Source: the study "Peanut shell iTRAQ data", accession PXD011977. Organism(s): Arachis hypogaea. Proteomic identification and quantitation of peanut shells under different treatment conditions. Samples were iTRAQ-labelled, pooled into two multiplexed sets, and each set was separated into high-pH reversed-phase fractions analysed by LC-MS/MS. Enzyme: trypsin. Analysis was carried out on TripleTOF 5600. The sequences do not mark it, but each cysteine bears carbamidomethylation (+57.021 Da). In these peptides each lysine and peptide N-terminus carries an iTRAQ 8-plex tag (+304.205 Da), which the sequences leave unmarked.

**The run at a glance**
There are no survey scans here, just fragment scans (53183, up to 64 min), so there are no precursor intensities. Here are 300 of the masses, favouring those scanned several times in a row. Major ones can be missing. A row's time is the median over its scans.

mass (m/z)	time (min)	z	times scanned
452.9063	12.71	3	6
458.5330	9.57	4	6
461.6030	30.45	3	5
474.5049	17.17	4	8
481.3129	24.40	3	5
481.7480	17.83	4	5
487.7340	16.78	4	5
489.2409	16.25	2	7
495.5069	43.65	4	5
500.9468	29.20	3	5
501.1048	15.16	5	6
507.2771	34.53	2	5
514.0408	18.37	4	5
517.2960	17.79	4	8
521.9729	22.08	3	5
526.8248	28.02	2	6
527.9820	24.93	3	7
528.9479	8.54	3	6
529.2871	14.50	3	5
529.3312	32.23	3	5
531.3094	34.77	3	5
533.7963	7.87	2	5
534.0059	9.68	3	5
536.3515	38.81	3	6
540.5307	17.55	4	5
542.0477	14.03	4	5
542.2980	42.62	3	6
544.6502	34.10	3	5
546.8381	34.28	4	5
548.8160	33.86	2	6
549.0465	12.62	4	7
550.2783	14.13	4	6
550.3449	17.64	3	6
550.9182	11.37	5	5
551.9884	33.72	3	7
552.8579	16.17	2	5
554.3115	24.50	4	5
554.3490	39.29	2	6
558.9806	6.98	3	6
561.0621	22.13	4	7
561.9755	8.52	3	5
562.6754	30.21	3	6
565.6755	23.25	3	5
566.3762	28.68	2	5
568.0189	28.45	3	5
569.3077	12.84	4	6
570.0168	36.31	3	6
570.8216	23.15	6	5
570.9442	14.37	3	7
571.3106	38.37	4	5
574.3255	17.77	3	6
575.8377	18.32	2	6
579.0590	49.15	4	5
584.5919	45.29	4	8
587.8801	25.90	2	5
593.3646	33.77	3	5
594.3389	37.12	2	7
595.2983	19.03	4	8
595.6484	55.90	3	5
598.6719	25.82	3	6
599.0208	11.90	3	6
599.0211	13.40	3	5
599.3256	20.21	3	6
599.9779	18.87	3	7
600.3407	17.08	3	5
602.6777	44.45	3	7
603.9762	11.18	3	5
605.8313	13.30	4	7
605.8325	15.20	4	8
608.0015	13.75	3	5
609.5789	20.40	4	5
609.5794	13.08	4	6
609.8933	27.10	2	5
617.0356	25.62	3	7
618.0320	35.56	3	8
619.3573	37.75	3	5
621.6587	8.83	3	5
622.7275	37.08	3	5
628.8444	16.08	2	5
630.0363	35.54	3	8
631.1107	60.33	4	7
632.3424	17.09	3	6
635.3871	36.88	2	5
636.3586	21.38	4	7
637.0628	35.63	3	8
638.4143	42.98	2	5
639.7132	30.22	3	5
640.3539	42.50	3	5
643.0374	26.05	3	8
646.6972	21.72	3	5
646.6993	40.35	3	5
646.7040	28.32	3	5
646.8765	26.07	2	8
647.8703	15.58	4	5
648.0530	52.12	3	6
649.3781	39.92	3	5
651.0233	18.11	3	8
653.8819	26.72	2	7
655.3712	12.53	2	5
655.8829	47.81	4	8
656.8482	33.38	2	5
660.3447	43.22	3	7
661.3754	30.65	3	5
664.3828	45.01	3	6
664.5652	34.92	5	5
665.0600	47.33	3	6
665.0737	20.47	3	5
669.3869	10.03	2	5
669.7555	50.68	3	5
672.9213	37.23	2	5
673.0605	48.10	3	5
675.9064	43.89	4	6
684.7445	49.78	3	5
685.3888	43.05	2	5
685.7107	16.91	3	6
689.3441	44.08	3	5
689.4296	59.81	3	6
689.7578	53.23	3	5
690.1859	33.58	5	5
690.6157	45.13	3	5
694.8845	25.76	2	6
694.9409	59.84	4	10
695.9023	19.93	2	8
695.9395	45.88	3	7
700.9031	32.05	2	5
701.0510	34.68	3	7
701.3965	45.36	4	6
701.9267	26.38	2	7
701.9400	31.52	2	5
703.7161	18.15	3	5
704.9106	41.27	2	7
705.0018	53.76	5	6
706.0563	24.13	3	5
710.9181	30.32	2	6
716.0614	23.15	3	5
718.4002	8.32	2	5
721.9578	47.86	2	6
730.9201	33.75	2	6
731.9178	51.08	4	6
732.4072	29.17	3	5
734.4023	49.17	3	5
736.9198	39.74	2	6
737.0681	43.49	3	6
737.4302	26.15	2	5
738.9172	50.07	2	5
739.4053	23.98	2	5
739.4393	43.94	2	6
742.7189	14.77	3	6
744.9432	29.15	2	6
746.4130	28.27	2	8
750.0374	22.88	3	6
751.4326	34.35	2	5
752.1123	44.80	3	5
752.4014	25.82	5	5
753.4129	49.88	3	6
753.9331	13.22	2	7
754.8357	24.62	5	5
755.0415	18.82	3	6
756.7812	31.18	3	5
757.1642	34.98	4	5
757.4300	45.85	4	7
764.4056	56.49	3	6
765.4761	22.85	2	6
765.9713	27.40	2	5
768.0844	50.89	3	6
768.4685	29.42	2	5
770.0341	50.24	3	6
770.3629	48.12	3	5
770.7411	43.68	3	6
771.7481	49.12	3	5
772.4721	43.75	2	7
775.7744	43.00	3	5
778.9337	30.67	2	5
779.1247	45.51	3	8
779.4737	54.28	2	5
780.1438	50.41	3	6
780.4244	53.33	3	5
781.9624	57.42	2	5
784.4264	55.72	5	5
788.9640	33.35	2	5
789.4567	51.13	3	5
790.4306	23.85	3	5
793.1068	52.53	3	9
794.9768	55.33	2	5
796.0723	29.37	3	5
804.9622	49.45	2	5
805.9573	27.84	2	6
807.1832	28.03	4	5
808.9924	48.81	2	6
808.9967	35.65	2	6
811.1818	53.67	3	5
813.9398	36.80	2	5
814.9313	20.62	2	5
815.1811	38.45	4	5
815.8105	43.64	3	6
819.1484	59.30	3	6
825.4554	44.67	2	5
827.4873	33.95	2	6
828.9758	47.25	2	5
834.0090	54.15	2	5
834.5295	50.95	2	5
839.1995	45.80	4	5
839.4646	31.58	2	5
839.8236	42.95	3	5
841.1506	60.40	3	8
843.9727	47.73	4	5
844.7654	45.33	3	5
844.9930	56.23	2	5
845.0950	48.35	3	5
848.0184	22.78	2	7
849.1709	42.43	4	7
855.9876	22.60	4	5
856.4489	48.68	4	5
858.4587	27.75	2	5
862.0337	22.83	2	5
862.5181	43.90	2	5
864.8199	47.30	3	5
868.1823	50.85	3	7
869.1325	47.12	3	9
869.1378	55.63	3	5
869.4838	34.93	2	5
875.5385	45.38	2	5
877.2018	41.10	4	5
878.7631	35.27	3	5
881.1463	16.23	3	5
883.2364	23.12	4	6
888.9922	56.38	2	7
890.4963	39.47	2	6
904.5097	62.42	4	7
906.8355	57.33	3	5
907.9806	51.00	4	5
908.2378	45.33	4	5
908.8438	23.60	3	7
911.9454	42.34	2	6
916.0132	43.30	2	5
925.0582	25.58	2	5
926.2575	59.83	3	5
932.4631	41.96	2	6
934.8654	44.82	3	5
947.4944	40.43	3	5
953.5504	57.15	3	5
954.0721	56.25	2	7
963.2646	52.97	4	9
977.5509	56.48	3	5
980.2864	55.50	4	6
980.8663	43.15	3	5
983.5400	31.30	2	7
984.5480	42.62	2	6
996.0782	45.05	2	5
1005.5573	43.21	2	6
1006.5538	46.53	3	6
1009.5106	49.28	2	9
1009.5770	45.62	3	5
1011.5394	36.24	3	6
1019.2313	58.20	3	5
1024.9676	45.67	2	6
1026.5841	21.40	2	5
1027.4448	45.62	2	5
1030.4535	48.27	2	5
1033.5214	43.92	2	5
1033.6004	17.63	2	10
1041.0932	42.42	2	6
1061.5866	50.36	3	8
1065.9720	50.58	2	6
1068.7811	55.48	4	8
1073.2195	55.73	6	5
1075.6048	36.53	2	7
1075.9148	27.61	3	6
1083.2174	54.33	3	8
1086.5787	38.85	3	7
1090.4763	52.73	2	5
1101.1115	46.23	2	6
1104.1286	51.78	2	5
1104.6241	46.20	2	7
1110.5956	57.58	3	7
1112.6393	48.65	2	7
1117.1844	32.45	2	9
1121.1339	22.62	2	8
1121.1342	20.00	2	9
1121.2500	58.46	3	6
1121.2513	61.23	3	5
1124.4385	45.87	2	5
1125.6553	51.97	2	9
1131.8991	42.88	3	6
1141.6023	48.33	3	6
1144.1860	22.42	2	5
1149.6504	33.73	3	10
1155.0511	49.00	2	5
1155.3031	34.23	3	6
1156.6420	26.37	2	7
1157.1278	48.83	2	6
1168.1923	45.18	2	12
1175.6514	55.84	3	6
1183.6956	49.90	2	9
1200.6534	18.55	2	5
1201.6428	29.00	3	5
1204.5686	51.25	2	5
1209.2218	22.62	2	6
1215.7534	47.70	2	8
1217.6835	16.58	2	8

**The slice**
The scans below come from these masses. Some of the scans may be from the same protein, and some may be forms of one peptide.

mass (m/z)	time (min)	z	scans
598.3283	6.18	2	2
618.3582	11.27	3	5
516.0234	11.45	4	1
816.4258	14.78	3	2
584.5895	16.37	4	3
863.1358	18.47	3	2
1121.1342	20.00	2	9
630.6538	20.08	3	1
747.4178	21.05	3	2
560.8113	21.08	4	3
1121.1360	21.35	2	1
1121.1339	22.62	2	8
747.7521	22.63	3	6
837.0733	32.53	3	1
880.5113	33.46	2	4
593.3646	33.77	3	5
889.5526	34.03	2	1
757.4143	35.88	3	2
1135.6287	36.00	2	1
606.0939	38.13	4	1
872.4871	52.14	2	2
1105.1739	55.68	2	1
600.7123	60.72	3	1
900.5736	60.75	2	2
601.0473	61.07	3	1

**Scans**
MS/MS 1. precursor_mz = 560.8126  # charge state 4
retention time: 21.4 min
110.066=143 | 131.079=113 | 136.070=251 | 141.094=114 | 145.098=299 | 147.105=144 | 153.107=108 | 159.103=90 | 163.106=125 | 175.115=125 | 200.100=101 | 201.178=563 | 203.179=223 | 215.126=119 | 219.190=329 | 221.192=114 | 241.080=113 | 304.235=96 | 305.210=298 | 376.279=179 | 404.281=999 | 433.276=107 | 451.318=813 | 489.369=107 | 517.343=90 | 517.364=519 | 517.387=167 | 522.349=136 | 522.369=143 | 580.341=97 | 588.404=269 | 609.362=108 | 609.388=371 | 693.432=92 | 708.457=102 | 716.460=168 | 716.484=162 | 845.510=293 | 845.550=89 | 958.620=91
Marked peaks: [(404.281, "b1+"), (451.318, "y1+"), (517.364, "b2+"), (609.388, "y3+"), (305.210, "intact tag"), (845.510, "b5+"), (588.404, "b3+"), (716.460, "b4+"), (522.349, "y2+"), (489.369, "a2+"), (708.457, "y4+")]
Ranked matches:
  VIAQEIDNSNGSVSAK (0.99)
Protein: Bet v I/Major latex protein domain-containing protein (Ahy_B08g090121, A0A444XZI9)

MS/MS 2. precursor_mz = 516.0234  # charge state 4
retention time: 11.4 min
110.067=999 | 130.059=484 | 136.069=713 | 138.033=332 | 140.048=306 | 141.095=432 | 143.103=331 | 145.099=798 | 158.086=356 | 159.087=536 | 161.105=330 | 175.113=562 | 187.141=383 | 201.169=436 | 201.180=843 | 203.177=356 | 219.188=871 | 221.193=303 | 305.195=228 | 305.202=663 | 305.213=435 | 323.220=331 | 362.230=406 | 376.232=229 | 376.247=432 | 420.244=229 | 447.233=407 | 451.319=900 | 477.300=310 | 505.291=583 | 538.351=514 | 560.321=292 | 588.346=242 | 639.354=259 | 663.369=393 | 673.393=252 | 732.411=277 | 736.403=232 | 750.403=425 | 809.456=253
Marked peaks: [(451.319, "y1+"), (505.291, "b2+"), (538.351, "y2+"), (305.213, "intact tag"), (376.247, "b1+"), (750.403, "b5+"), (663.369, "b4+"), (477.300, "a2+"), (809.456, "y5+")]
Ranked matches:
  AETGSWSTQAAESK (0.99)
Protein: Methyltransferase (Ahy_A10g048378, A0A445B4Z9)

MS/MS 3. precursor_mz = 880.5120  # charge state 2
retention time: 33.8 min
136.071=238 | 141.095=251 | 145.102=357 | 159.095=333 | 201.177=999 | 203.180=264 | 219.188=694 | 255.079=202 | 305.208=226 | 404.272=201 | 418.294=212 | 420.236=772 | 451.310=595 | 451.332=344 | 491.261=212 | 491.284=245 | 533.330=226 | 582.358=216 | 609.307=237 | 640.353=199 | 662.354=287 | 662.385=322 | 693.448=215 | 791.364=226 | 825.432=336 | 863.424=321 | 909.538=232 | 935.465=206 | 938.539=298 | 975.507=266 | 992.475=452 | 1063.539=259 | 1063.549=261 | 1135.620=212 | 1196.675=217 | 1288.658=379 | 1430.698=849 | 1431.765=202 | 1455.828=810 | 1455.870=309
Marked peaks: [(420.236, "b1+"), (451.310, "y1+"), (825.432, "b4+"), (662.354, "b3+"), (533.330, "b2+"), (693.448, "y3+")]
Ranked matches:
  DLEYIEELK (0.99)
Protein: FAD-binding PCMH-type domain-containing protein (Ahy_A02g007784, A0A445EDF0)

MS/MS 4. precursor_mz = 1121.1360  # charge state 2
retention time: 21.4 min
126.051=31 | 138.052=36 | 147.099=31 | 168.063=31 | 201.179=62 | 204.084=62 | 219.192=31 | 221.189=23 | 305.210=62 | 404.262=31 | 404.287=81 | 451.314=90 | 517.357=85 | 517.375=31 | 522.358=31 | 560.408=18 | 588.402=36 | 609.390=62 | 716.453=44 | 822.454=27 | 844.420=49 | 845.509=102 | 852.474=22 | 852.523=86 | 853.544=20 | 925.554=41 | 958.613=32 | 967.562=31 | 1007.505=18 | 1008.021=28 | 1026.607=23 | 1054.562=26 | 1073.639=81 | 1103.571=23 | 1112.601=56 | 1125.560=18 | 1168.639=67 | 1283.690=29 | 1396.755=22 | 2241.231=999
Relative to scan 1, the neutral mass is about 1.04 Da heavier. Recurring here: scan 1's b1+, b2+, b3+, b4+, b5+, y1+, y2+ and y3+.
Marked peaks: [(2241.231, "parent+"), (845.509, "b5+"), (451.314, "y1+"), (852.523, "y6+"), (517.357, "b2+"), (404.287, "b1+"), (609.390, "y3+"), (1112.601, "parent-NH3++"), (716.453, "b4+"), (588.402, "b3+"), (522.358, "y2+"), (1054.562, "y8+"), (560.408, "a3+")]
Ranked matches:
  VIAQEIDNSN[Deamidated]GSVSAK (0.80)
  VIAQEIDNSNGSVSAK picked at isotope +1 (0.10)
Protein: Bet v I/Major latex protein domain-containing protein (Ahy_B08g090121, A0A444XZI9)

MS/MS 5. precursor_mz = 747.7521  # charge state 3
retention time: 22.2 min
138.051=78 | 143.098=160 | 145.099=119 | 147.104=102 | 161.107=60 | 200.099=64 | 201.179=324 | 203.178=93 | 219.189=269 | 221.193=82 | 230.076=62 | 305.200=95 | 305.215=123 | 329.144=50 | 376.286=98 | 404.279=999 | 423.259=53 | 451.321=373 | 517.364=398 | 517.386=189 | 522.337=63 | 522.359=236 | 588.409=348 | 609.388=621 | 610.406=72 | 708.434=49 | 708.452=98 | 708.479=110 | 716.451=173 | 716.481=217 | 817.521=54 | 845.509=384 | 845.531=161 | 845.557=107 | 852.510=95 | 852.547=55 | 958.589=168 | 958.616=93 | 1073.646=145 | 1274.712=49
Compared with scan 1, the neutral mass is about 1.01 Da heavier. Shared peaks include that scan's b2+, b3+, b4+, b5+, y1+, y2+, y3+ and y4+.
Marked peaks: [(404.279, "b1+"), (609.388, "y3+"), (517.364, "b2+"), (845.509, "b5+"), (451.321, "y1+"), (588.409, "b3+"), (522.359, "y2+"), (716.451, "b4+"), (958.589, "b6+"), (305.215, "intact tag"), (376.286, "a1+"), (708.452, "y4+"), (305.200, "y3++"), (852.510, "y6+"), (230.076, "internal DN"), (329.144, "internal AQE"), (1274.712, "b9+")]
Ranked matches:
  VIAQEIDNSN[Deamidated]GSVSAK (0.70)
  VIAQEIDNSNGSVSAK picked at isotope +1 (0.15)
  VIAQEIDN[Deamidated]SNGSVSAK (0.10)
Protein: Bet v I/Major latex protein domain-containing protein (Ahy_B08g090121, A0A444XZI9)

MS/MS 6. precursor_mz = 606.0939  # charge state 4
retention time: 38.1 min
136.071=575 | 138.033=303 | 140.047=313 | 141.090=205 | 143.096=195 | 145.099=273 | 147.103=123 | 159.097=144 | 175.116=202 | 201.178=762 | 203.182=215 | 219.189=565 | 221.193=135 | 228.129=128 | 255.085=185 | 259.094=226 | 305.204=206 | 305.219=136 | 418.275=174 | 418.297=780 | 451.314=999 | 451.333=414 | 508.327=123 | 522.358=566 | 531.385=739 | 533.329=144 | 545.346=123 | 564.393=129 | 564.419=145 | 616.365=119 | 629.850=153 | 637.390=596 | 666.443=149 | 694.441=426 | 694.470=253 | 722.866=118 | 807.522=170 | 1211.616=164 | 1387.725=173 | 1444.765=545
Marked peaks: [(451.314, "y1+"), (522.358, "y2+"), (1444.765, "b11+"), (1387.725, "b10+")]
Ranked matches:
  ALFATETFAMGLNMPAK (0.40)
  LLYLDQMGGMVIPM[Oxidation]SK picked at isotope +1 (0.20)
Protein: RNA helicase (Ahy_A03g013368, A0A445DVI1), if the peptide is right

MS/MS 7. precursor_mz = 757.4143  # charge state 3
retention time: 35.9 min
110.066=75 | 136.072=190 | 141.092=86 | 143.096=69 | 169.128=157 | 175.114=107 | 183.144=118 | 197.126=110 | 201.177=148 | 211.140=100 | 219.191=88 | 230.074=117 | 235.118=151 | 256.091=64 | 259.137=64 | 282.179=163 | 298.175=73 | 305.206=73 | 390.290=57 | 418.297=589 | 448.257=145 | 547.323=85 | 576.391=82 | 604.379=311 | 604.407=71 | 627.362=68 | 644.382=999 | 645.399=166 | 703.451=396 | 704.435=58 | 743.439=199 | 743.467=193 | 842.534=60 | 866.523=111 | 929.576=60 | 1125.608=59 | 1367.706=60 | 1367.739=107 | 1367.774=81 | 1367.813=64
Marked peaks: [(644.382, "y6+"), (418.297, "b1+"), (703.451, "b3+"), (604.379, "b2+"), (743.439, "y7+"), (448.257, "y4+"), (866.523, "b4+"), (547.323, "y5+"), (576.391, "a2+"), (627.362, "y6-NH3+"), (259.137, "y2-NH3+"), (842.534, "y8+"), (1125.608, "b7+")]
Ranked matches:
  IWVYSGDTDSVVPVTATR (0.99)
Protein: Carboxypeptidase (Ahy_A09g041493, A0A445BD24)

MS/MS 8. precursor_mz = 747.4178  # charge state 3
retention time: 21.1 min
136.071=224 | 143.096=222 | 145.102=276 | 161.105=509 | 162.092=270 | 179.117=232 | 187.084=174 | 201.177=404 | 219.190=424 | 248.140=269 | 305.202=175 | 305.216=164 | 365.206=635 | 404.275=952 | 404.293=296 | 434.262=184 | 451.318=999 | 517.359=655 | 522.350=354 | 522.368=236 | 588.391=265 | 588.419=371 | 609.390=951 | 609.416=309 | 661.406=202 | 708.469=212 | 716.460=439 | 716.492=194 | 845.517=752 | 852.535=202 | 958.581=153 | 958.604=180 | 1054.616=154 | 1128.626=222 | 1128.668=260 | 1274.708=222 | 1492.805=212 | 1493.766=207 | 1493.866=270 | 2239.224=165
Same neutral mass as scan 1, in a different charge state and at about the same time. The peaks in common include scan 1's b2+, b3+, b4+, b5+, y1+, y2+, y3+ and y4+.
Marked peaks: [(451.318, "y1+"), (404.275, "b1+"), (609.390, "y3+"), (845.517, "b5+"), (517.359, "b2+"), (716.460, "b4+"), (522.350, "y2+"), (588.391, "b3+"), (1274.708, "b9+"), (708.469, "y4+"), (305.202, "y3++"), (958.581, "b6+")]
Ranked matches:
  VIAQEIDNSNGSVSAK (0.99)
Protein: Bet v I/Major latex protein domain-containing protein (Ahy_B08g090121, A0A444XZI9)

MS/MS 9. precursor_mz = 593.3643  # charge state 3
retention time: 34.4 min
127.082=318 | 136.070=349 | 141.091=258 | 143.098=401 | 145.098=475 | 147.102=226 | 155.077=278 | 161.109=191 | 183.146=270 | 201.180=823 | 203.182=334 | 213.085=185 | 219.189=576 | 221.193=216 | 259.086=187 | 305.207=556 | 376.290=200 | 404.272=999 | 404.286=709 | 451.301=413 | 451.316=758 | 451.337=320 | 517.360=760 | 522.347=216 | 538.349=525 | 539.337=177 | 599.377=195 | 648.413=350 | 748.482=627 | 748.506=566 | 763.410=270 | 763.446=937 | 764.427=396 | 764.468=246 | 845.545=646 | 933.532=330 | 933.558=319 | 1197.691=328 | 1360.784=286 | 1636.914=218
Marked peaks: [(763.446, "b4+"), (517.360, "b2+"), (451.316, "y1+"), (404.286, "b1+"), (845.545, "y5+"), (748.482, "y4+"), (538.349, "y2+"), (648.413, "b3+"), (933.532, "b6+"), (376.290, "a1+")]
Ranked matches:
  VLMDIGPPLSK (0.99)
Protein: Aminotransferase class I/classII large domain-containing protein (Ahy_A05g025185, A0A444Z767)

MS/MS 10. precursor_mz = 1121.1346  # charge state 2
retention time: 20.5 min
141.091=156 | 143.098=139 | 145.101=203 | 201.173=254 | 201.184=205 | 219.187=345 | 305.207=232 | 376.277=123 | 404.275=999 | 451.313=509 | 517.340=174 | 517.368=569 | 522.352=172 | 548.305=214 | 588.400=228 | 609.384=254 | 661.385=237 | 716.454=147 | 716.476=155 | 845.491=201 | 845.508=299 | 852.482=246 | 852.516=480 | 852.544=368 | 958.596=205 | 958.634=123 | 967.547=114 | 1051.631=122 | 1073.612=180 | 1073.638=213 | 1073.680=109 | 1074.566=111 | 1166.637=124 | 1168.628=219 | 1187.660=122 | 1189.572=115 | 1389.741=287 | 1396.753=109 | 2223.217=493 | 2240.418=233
Against scan 8, this peptide measures about 1.02 Da heavier. Shared peaks include scan 8's b2+, b3+, b4+, b5+, b6+, y1+, y2+ and y3+.
Marked peaks: [(404.275, "b1+"), (517.368, "b2+"), (451.313, "y1+"), (852.516, "y6+"), (845.508, "b5+"), (1389.741, "b10+"), (609.384, "y3+"), (588.400, "b3+"), (1168.628, "y9+"), (958.596, "b6+"), (1073.612, "b7+"), (522.352, "y2+"), (716.454, "b4+"), (1187.660, "b8+"), (967.547, "y7+")]
Ranked matches:
  VIAQEIDNSN[Deamidated]GSVSAK (0.99)
Protein: Bet v I/Major latex protein domain-containing protein (Ahy_B08g090121, A0A444XZI9)

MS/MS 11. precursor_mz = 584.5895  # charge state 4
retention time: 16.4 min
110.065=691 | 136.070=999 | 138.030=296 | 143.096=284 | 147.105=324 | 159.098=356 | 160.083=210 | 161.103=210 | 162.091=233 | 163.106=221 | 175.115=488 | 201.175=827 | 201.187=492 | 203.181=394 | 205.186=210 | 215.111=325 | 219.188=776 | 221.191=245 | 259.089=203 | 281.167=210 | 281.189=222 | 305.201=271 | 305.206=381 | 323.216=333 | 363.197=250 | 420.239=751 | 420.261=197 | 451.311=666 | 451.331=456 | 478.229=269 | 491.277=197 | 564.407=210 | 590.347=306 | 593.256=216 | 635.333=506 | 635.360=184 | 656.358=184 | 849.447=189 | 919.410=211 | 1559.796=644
Marked peaks: [(420.239, "b1+"), (451.311, "y1+"), (1559.796, "b8+"), (564.407, "y2+")]
Ranked matches:
  DYQDDKADVILK (0.90)
Protein: Eukaryotic translation initiation factor 4C (Ahy_B02g057475, A0A445ABZ4)

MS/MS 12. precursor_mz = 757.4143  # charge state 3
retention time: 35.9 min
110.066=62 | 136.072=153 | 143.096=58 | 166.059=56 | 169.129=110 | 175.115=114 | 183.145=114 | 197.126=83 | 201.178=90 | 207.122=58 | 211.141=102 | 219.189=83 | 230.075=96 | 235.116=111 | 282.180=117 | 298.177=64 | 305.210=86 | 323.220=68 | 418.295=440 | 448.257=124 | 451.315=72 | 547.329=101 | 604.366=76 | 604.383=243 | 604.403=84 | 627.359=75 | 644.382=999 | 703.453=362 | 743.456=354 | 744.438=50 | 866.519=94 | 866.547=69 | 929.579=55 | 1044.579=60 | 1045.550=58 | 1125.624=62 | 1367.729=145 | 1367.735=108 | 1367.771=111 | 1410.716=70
The same precursor as scan 7 and at about the same time. Shared peaks include that scan's b2+, b3+, b4+, y4+, y5+, y6+ and y7+.
Marked peaks: [(644.382, "y6+"), (703.453, "b3+"), (743.456, "y7+"), (604.383, "b2+"), (448.257, "y4+"), (547.329, "y5+"), (866.519, "b4+"), (627.359, "y6-NH3+"), (298.177, "internal PVT"), (1044.579, "y10+")]
Ranked matches:
  IWVYSGDTDSVVPVTATR (0.90)
Protein: Carboxypeptidase (Ahy_A09g041493, A0A445BD24)

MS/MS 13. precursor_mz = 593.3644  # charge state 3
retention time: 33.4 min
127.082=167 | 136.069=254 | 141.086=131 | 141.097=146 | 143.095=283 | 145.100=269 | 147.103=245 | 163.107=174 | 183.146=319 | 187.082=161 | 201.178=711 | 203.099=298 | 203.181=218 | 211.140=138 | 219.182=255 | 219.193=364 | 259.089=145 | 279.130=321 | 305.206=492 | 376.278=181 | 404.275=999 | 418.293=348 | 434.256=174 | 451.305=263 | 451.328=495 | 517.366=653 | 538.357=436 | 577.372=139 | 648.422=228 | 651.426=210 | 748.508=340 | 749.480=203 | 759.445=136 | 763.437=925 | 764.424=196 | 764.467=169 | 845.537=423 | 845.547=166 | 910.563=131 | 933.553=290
Same precursor as scan 9. The peaks in common include that scan's b2+, b4+, b6+, y2+ and y5+.
Marked peaks: [(404.275, "b1+"), (763.437, "b4+"), (517.366, "b2+"), (538.357, "y2+"), (845.537, "y5+"), (933.553, "b6+"), (651.426, "y3+")]
Ranked matches:
  VLMDIGPPLSK (0.99)
Protein: Aminotransferase class I/classII large domain-containing protein (Ahy_A05g025185, A0A444Z767)

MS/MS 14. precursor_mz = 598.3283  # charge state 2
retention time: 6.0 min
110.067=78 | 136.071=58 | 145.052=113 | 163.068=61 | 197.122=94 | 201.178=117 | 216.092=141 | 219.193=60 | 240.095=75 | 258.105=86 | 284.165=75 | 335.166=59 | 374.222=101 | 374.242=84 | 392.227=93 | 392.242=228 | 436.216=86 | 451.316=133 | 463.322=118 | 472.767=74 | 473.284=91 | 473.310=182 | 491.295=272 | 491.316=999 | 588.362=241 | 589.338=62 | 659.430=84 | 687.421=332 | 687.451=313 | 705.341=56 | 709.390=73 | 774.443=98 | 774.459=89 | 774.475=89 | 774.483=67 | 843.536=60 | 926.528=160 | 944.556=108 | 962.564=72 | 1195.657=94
Marked peaks: [(491.316, "b2+"), (687.421, "b4+"), (588.362, "b3+"), (392.242, "b1+"), (473.310, "b2-H2O+"), (216.092, "y3-H2O+"), (463.322, "a2+"), (774.459, "b5+"), (659.430, "a4+"), (962.564, "b7+"), (163.068, "y2+"), (705.341, "y8+")]
Ranked matches:
  SVPVSSTAGS (0.99)
Protein: MPN domain-containing protein (Ahy_A07g031978, A0A445C5K9)

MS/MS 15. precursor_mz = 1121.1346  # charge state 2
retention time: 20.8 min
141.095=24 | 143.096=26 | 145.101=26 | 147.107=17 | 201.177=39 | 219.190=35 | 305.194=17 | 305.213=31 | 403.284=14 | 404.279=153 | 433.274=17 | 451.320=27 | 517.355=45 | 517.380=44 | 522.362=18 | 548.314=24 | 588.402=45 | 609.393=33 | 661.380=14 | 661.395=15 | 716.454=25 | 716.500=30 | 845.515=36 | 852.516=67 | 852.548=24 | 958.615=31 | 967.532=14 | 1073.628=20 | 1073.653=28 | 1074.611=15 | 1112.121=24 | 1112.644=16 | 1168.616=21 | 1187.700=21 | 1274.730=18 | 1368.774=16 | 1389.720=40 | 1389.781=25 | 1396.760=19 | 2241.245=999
The same precursor as scan 10 and at about the same time. The peaks in common include scan 10's b7+, b10+, y1+, y2+, y3+, y6+, y7+ and y9+.
Marked peaks: [(404.279, "b1+"), (852.516, "y6+"), (517.355, "b2+"), (588.402, "b3+"), (1389.720, "b10+"), (845.515, "b5+"), (609.393, "y3+"), (305.213, "intact tag"), (451.320, "y1+"), (716.454, "b4+"), (1112.121, "parent-H2O++"), (1168.616, "y9+"), (1073.628, "b7+"), (522.362, "y2+"), (967.532, "y7+")]
Ranked matches:
  VIAQEIDNSN[Deamidated]GSVSAK (0.99)
Protein: Bet v I/Major latex protein domain-containing protein (Ahy_B08g090121, A0A444XZI9)

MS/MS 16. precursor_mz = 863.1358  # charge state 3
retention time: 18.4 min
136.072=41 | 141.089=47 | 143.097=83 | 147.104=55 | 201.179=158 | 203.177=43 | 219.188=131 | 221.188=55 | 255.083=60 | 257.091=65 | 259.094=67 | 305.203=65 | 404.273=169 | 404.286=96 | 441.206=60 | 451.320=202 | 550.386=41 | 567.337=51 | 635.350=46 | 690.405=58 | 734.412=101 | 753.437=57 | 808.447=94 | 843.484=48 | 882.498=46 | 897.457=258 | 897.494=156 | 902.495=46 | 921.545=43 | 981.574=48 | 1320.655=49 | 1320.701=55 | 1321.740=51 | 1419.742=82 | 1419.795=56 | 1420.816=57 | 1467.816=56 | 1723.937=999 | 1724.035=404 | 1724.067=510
Marked peaks: [(897.457, "b5+"), (451.320, "y1+"), (734.412, "b4+"), (808.447, "y4+"), (1320.655, "b10-NH3+"), (921.545, "y5+")]
Ranked matches:
  SNEVYPSGAQSELLNENK (0.90)
Protein: Methyltransferase (Ahy_A10g048378, A0A445B4Z9)

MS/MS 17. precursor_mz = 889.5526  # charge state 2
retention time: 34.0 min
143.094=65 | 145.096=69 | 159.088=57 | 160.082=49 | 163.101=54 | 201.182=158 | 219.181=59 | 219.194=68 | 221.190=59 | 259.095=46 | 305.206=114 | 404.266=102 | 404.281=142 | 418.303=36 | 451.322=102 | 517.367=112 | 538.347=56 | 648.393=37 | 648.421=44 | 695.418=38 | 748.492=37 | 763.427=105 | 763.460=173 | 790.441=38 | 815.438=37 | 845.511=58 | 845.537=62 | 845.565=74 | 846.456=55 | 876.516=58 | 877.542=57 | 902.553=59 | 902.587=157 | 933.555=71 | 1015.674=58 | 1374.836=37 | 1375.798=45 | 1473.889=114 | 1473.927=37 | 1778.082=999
Same neutral mass as scan 13, at another charge. Shared peaks include that scan's b1+, b2+, b4+, b6+, y2+ and y5+.
Marked peaks: [(404.281, "b1+"), (517.367, "b2+"), (763.427, "b4+"), (451.322, "y1+"), (933.555, "b6+"), (845.537, "y5+"), (902.553, "y6+"), (876.516, "b5+"), (538.347, "y2+"), (648.393, "b3+"), (748.492, "y4+")]
Ranked matches:
  VLMDIGPPLSK (0.99)
Protein: Aminotransferase class I/classII large domain-containing protein (Ahy_A05g025185, A0A444Z767)

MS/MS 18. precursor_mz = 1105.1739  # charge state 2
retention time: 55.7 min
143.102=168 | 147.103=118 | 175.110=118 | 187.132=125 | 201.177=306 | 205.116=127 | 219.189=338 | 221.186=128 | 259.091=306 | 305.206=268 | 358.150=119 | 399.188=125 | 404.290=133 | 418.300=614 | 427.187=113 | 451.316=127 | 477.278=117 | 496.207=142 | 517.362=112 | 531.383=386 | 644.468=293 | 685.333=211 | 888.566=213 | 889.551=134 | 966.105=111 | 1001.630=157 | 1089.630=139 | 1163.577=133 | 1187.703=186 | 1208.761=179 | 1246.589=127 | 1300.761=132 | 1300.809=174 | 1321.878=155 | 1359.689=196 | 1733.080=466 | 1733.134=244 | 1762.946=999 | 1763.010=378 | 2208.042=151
Marked peaks: [(418.300, "b1+"), (1733.080, "b10+"), (531.383, "b2+"), (644.468, "b3+"), (1187.703, "b8+"), (1001.630, "b6+"), (1300.761, "b9+"), (477.278, "y4+"), (966.105, "b12++")]
Ranked matches:
  LLIEDIGELKPTIF (0.99)
Protein: Long-chain-fatty-acid--CoA ligase (Ahy_A05g024709, A0A445D6G5)

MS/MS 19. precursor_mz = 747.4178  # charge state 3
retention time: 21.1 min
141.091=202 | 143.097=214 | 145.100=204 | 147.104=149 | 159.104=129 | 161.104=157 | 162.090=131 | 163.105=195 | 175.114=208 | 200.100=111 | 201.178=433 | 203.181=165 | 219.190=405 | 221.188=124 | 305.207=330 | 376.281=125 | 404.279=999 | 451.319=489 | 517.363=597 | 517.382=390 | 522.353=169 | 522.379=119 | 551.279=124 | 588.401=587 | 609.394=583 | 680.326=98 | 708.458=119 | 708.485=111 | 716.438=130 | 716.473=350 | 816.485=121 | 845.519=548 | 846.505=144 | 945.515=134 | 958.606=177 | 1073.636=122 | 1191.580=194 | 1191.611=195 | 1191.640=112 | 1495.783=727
The same precursor as scan 8 and at about the same time. Shared peaks include scan 8's b2+, b3+, b4+, b5+, y1+, y2+, y3+ and y4+.
Marked peaks: [(404.279, "b1+"), (517.363, "b2+"), (588.401, "b3+"), (609.394, "y3+"), (845.519, "b5+"), (451.319, "y1+"), (716.473, "b4+"), (958.606, "b6+"), (522.353, "y2+"), (376.281, "a1+"), (708.458, "y4+")]
Ranked matches:
  VIAQEIDNSNGSVSAK (0.99)
Protein: Bet v I/Major latex protein domain-containing protein (Ahy_B08g090121, A0A444XZI9)

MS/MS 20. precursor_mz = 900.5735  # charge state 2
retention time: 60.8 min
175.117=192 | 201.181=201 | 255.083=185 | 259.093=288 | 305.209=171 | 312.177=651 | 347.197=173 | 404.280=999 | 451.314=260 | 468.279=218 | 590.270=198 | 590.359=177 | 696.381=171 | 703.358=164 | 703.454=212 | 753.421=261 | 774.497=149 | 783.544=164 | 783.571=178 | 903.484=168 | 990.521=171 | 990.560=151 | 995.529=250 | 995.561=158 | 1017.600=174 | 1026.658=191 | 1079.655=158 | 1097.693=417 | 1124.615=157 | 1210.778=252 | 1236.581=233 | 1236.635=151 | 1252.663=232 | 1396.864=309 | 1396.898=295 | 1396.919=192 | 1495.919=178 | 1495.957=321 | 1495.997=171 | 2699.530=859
Marked peaks: [(404.280, "b1+"), (703.454, "b3+"), (175.117, "y1+"), (590.359, "b2+"), (783.544, "y7+"), (1079.655, "y11-H2O+"), (774.497, "b4+")]
Ranked matches:
  VWIAAGDIILVGLR (0.90)
Protein: Eukaryotic translation initiation factor 4C (Ahy_B02g057475, A0A445ABZ4)

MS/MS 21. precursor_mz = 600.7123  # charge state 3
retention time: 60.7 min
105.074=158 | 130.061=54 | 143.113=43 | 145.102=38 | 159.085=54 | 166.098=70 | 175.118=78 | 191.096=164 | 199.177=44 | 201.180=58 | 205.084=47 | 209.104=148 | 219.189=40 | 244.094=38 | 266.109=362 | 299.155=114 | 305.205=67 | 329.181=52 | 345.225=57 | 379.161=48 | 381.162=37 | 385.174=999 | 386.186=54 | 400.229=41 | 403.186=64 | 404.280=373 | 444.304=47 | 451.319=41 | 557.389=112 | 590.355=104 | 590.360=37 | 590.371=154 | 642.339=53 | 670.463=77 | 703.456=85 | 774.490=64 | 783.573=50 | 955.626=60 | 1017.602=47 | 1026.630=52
Same neutral mass as scan 20, at another charge and at about the same time. The peaks in common include that scan's b1+, b2+, b3+, b4+ and y1+.
Marked peaks: [(404.280, "b1+"), (703.456, "b3+"), (175.118, "y1+"), (670.463, "y6+"), (774.490, "b4+"), (345.225, "y3+"), (1026.630, "y10+"), (590.360, "b2+")]
Ranked matches:
  VWIAAGDIILVGLR (0.99)
Protein: Eukaryotic translation initiation factor 4C (Ahy_B02g057475, A0A445ABZ4)

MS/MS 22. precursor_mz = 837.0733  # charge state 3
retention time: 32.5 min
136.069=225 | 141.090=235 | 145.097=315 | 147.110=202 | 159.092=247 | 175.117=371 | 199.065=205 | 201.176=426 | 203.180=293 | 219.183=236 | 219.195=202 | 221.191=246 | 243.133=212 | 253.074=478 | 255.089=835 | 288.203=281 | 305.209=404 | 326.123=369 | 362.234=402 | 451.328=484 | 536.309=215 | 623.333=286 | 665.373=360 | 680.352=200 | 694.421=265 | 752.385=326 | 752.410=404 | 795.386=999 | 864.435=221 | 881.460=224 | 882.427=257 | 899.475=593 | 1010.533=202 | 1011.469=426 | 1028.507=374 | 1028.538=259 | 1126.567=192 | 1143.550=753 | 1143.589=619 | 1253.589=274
Marked peaks: [(795.386, "b6+"), (1143.550, "y9+"), (899.475, "y7+"), (1011.469, "b8+"), (362.234, "b1+"), (1028.507, "y8+"), (175.117, "y1+"), (665.373, "y5+"), (752.385, "y6+"), (623.333, "b4+"), (288.203, "y2+"), (882.427, "b7+"), (881.460, "y7-H2O+"), (536.309, "b3+"), (680.352, "b5+")]
Ranked matches:
  GSSSGDSEQNIDEFSFTELR (0.99)
Protein: FAD-binding PCMH-type domain-containing protein (Ahy_A02g007784, A0A445EDF0)

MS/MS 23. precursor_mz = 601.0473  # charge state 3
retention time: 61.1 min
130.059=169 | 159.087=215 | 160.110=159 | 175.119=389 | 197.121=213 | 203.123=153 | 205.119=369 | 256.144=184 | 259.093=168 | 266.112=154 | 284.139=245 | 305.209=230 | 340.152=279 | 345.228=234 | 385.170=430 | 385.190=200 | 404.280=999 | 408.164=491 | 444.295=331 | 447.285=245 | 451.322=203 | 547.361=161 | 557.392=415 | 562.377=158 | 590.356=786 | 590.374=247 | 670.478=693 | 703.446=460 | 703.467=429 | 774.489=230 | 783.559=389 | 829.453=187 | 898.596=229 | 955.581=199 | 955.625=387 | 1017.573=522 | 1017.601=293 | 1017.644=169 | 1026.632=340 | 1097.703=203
Marked peaks: [(404.280, "b1+"), (590.356, "b2+"), (1017.573, "b7+"), (703.446, "b3+"), (783.559, "y7+"), (175.119, "y1+"), (1026.632, "y10+"), (444.295, "y4+"), (345.228, "y3+"), (774.489, "b4+"), (955.581, "y9+")]
Ranked matches:
  VWIAAGDIILVGLR picked at isotope +1 (0.99)
Protein: Eukaryotic translation initiation factor 4C (Ahy_B02g057475, A0A445ABZ4)

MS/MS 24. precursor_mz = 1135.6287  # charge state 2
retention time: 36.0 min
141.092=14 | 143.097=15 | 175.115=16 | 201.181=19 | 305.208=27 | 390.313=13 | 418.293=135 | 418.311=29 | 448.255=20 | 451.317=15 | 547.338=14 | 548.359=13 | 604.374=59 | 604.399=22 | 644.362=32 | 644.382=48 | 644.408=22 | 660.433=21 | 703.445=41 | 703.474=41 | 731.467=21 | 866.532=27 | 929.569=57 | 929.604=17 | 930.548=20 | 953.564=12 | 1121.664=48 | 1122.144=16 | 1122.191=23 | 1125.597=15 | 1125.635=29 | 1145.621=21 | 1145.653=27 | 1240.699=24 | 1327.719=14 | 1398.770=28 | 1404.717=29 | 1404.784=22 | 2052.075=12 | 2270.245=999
The same neutral mass as scan 7, in a different charge state and at about the same time. Shared peaks include that scan's b1+, b2+, b3+, b7+, y4+ and y6+.
Marked peaks: [(418.293, "b1+"), (604.374, "b2+"), (644.382, "y6+"), (703.445, "b3+"), (1404.717, "y14+"), (1145.621, "y11+"), (448.255, "y4+"), (1125.597, "b7+"), (953.564, "b5+")]
Ranked matches:
  IWVYSGDTDSVVPVTATR (0.90)
Protein: Carboxypeptidase (Ahy_A09g041493, A0A445BD24)

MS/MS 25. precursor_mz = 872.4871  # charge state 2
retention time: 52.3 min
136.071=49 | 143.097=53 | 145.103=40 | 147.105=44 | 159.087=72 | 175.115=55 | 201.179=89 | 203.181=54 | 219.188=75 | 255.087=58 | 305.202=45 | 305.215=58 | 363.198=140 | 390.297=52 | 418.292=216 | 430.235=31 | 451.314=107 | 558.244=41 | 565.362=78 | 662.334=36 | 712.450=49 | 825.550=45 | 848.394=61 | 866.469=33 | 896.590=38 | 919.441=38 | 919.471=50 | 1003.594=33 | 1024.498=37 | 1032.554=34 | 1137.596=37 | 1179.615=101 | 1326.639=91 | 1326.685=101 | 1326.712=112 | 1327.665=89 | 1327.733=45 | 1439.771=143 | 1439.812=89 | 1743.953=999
Marked peaks: [(418.292, "b1+"), (363.198, "y3+"), (1326.639, "y11+"), (565.362, "b2+"), (848.394, "y7+"), (390.297, "a1+"), (558.244, "y5-NH3+"), (919.441, "y8+")]
Ranked matches:
  IFFIAWSPDTSR (0.90)
Protein: Uncharacterized protein (Ahy_A09g042484, A0A445BG04)

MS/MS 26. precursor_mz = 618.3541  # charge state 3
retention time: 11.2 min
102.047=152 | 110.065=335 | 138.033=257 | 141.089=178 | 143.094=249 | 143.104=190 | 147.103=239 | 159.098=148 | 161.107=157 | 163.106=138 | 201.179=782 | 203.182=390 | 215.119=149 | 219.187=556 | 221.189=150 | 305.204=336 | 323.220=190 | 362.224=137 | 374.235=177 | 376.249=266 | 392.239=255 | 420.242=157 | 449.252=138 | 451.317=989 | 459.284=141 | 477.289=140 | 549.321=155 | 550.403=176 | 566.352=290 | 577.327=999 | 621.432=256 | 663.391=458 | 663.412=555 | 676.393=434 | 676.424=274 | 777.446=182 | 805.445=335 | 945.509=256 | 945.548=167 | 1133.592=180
Marked peaks: [(577.327, "b3+"), (451.317, "y1+"), (663.391, "y3+"), (676.393, "b4+"), (805.445, "b5+"), (566.352, "y2+"), (945.509, "b7-H2O+"), (392.239, "b1+"), (777.446, "y4+"), (549.321, "a3+")]
Ranked matches:
  SGQVEASLNPDK (0.99)
Protein: Dihydroorotate dehydrogenase (quinone), mitochondrial (Ahy_B09g099659, A0A444XUE9)

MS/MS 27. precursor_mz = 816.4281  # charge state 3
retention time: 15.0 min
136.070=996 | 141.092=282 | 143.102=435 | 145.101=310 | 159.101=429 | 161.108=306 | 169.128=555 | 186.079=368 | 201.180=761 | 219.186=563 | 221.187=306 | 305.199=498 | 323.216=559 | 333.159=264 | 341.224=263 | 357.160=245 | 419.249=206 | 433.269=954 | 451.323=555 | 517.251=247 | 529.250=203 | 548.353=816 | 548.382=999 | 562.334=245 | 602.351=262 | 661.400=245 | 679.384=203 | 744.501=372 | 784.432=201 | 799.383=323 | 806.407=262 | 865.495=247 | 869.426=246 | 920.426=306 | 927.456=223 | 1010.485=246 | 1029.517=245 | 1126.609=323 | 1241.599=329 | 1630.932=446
Marked peaks: -
Ranked matches: no peptide assigned

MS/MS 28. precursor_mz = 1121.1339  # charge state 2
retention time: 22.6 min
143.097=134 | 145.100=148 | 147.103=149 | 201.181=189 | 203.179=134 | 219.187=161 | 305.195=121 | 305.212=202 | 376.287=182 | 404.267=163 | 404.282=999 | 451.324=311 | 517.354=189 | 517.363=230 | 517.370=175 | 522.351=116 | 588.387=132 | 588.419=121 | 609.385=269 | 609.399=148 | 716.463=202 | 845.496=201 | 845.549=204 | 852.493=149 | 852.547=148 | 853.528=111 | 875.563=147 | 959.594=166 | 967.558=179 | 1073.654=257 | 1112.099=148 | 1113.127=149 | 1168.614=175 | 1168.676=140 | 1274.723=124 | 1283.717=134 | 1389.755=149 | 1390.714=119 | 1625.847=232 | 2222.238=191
Same precursor as scan 10, but 2 min later. The peaks in common include that scan's b1+, b2+, b4+, b5+, y1+, y2+, y3+ and y9+.
Marked peaks: [(404.282, "b1+"), (451.324, "y1+"), (609.385, "y3+"), (517.363, "b2+"), (305.212, "intact tag"), (716.463, "b4+"), (845.496, "b5+"), (376.287, "a1+"), (1168.614, "y9+"), (852.493, "y6+"), (1112.099, "parent-H2O++"), (522.351, "y2+")]
Ranked matches:
  VIAQEIDNSN[Deamidated]GSVSAK (0.90)
  VIAQEIDN[Deamidated]SNGSVSAK (0.05)
Protein: Bet v I/Major latex protein domain-containing protein (Ahy_B08g090121, A0A444XZI9)

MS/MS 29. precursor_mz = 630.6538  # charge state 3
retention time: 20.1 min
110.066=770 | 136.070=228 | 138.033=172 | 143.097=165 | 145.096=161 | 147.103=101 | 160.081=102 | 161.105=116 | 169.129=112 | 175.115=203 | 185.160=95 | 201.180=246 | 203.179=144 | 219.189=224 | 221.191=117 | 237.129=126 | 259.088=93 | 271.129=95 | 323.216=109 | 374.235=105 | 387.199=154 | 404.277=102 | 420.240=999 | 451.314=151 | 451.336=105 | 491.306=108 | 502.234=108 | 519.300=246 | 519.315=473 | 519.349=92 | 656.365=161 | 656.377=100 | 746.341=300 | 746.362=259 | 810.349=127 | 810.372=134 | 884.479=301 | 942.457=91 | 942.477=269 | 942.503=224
Marked peaks: [(420.240, "b1+"), (519.315, "b2+"), (884.479, "b5+"), (656.365, "b3+"), (387.199, "y3-CH4SO+"), (810.349, "y6+"), (491.306, "a2+")]
Ranked matches:
  DVHLDPVPFDM[Oxidation]ER (0.90)
Protein: Long-chain-fatty-acid--CoA ligase (Ahy_A05g024709, A0A445D6G5)

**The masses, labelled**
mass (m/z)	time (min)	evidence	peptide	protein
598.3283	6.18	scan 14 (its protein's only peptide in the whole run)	SVPVSSTAGS	MPN domain-containing protein (A0A445C5K9) (rests on one peptide)
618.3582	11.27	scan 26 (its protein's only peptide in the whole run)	SGQVEASLNPDK	Dihydroorotate dehydrogenase (quinone), mitochondrial (A0A444XUE9) (rests on one peptide)
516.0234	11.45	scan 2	AETGSWSTQAAESK	Methyltransferase (A0A445B4Z9)
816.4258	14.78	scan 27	unlabelled	-
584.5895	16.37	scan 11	DYQDDKADVILK	Eukaryotic translation initiation factor 4C (A0A445ABZ4)
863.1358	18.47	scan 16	SNEVYPSGAQSELLNENK	Methyltransferase (A0A445B4Z9)
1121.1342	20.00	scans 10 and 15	VIAQEIDNSN[Deamidated]GSVSAK	Bet v I/Major latex protein domain-containing protein (A0A444XZI9)
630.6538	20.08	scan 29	DVHLDPVPFDM[Oxidation]ER	Long-chain-fatty-acid--CoA ligase (A0A445D6G5)
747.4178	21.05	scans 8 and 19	VIAQEIDNSNGSVSAK	Bet v I/Major latex protein domain-containing protein (A0A444XZI9)
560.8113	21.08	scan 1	VIAQEIDNSNGSVSAK	Bet v I/Major latex protein domain-containing protein (A0A444XZI9)
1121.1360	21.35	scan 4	VIAQEIDNSN[Deamidated]GSVSAK (uncertain)	Bet v I/Major latex protein domain-containing protein (A0A444XZI9)
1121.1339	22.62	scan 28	VIAQEIDNSN[Deamidated]GSVSAK (site uncertain)	Bet v I/Major latex protein domain-containing protein (A0A444XZI9)
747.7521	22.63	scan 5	VIAQEIDNSN[Deamidated]GSVSAK (modification uncertain)	Bet v I/Major latex protein domain-containing protein (A0A444XZI9)
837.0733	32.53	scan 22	GSSSGDSEQNIDEFSFTELR	FAD-binding PCMH-type domain-containing protein (A0A445EDF0)
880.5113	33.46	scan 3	DLEYIEELK	FAD-binding PCMH-type domain-containing protein (A0A445EDF0)
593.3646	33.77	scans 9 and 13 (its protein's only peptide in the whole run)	VLMDIGPPLSK	Aminotransferase class I/classII large domain-containing protein (A0A444Z767) (rests on one peptide)
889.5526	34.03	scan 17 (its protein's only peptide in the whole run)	VLMDIGPPLSK	Aminotransferase class I/classII large domain-containing protein (A0A444Z767) (rests on one peptide)
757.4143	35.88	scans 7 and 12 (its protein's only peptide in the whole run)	IWVYSGDTDSVVPVTATR	Carboxypeptidase (A0A445BD24) (rests on one peptide)
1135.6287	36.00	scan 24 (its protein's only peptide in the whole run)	IWVYSGDTDSVVPVTATR	Carboxypeptidase (A0A445BD24) (rests on one peptide)
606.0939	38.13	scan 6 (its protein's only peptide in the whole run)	ALFATETFAMGLNMPAK (only a guess)	RNA helicase (A0A445DVI1), if the peptide is right (rests on one peptide)
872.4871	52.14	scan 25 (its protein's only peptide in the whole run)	IFFIAWSPDTSR	Uncharacterized protein (A0A445BG04) (rests on one peptide)
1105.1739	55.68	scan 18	LLIEDIGELKPTIF	Long-chain-fatty-acid--CoA ligase (A0A445D6G5)
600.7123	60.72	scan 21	VWIAAGDIILVGLR	Eukaryotic translation initiation factor 4C (A0A445ABZ4)
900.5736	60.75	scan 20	VWIAAGDIILVGLR	Eukaryotic translation initiation factor 4C (A0A445ABZ4)
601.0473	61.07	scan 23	VWIAAGDIILVGLR picked at isotope +1	Eukaryotic translation initiation factor 4C (A0A445ABZ4)

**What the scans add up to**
- Scans 2 and 16: 2 peptides of Methyltransferase (Ahy_A10g048378, A0A445B4Z9). These scans cover residues 207-238 of its 783 residues.
- Scans 3 and 22: 2 peptides of FAD-binding PCMH-type domain-containing protein (Ahy_A02g007784, A0A445EDF0). These scans cover residues 368-387 and 454-462 of its 862 residues.
- Scans 11, 20, 21 and 23: 2 peptides of Eukaryotic translation initiation factor 4C (Ahy_B02g057475, A0A445ABZ4). These scans cover residues 69-94 of its 145 residues.
- Scans 18 and 29: 2 peptides of Long-chain-fatty-acid--CoA ligase (Ahy_A05g024709, A0A445D6G5). These scans cover residues 317-330 and 628-640 of its 674 residues.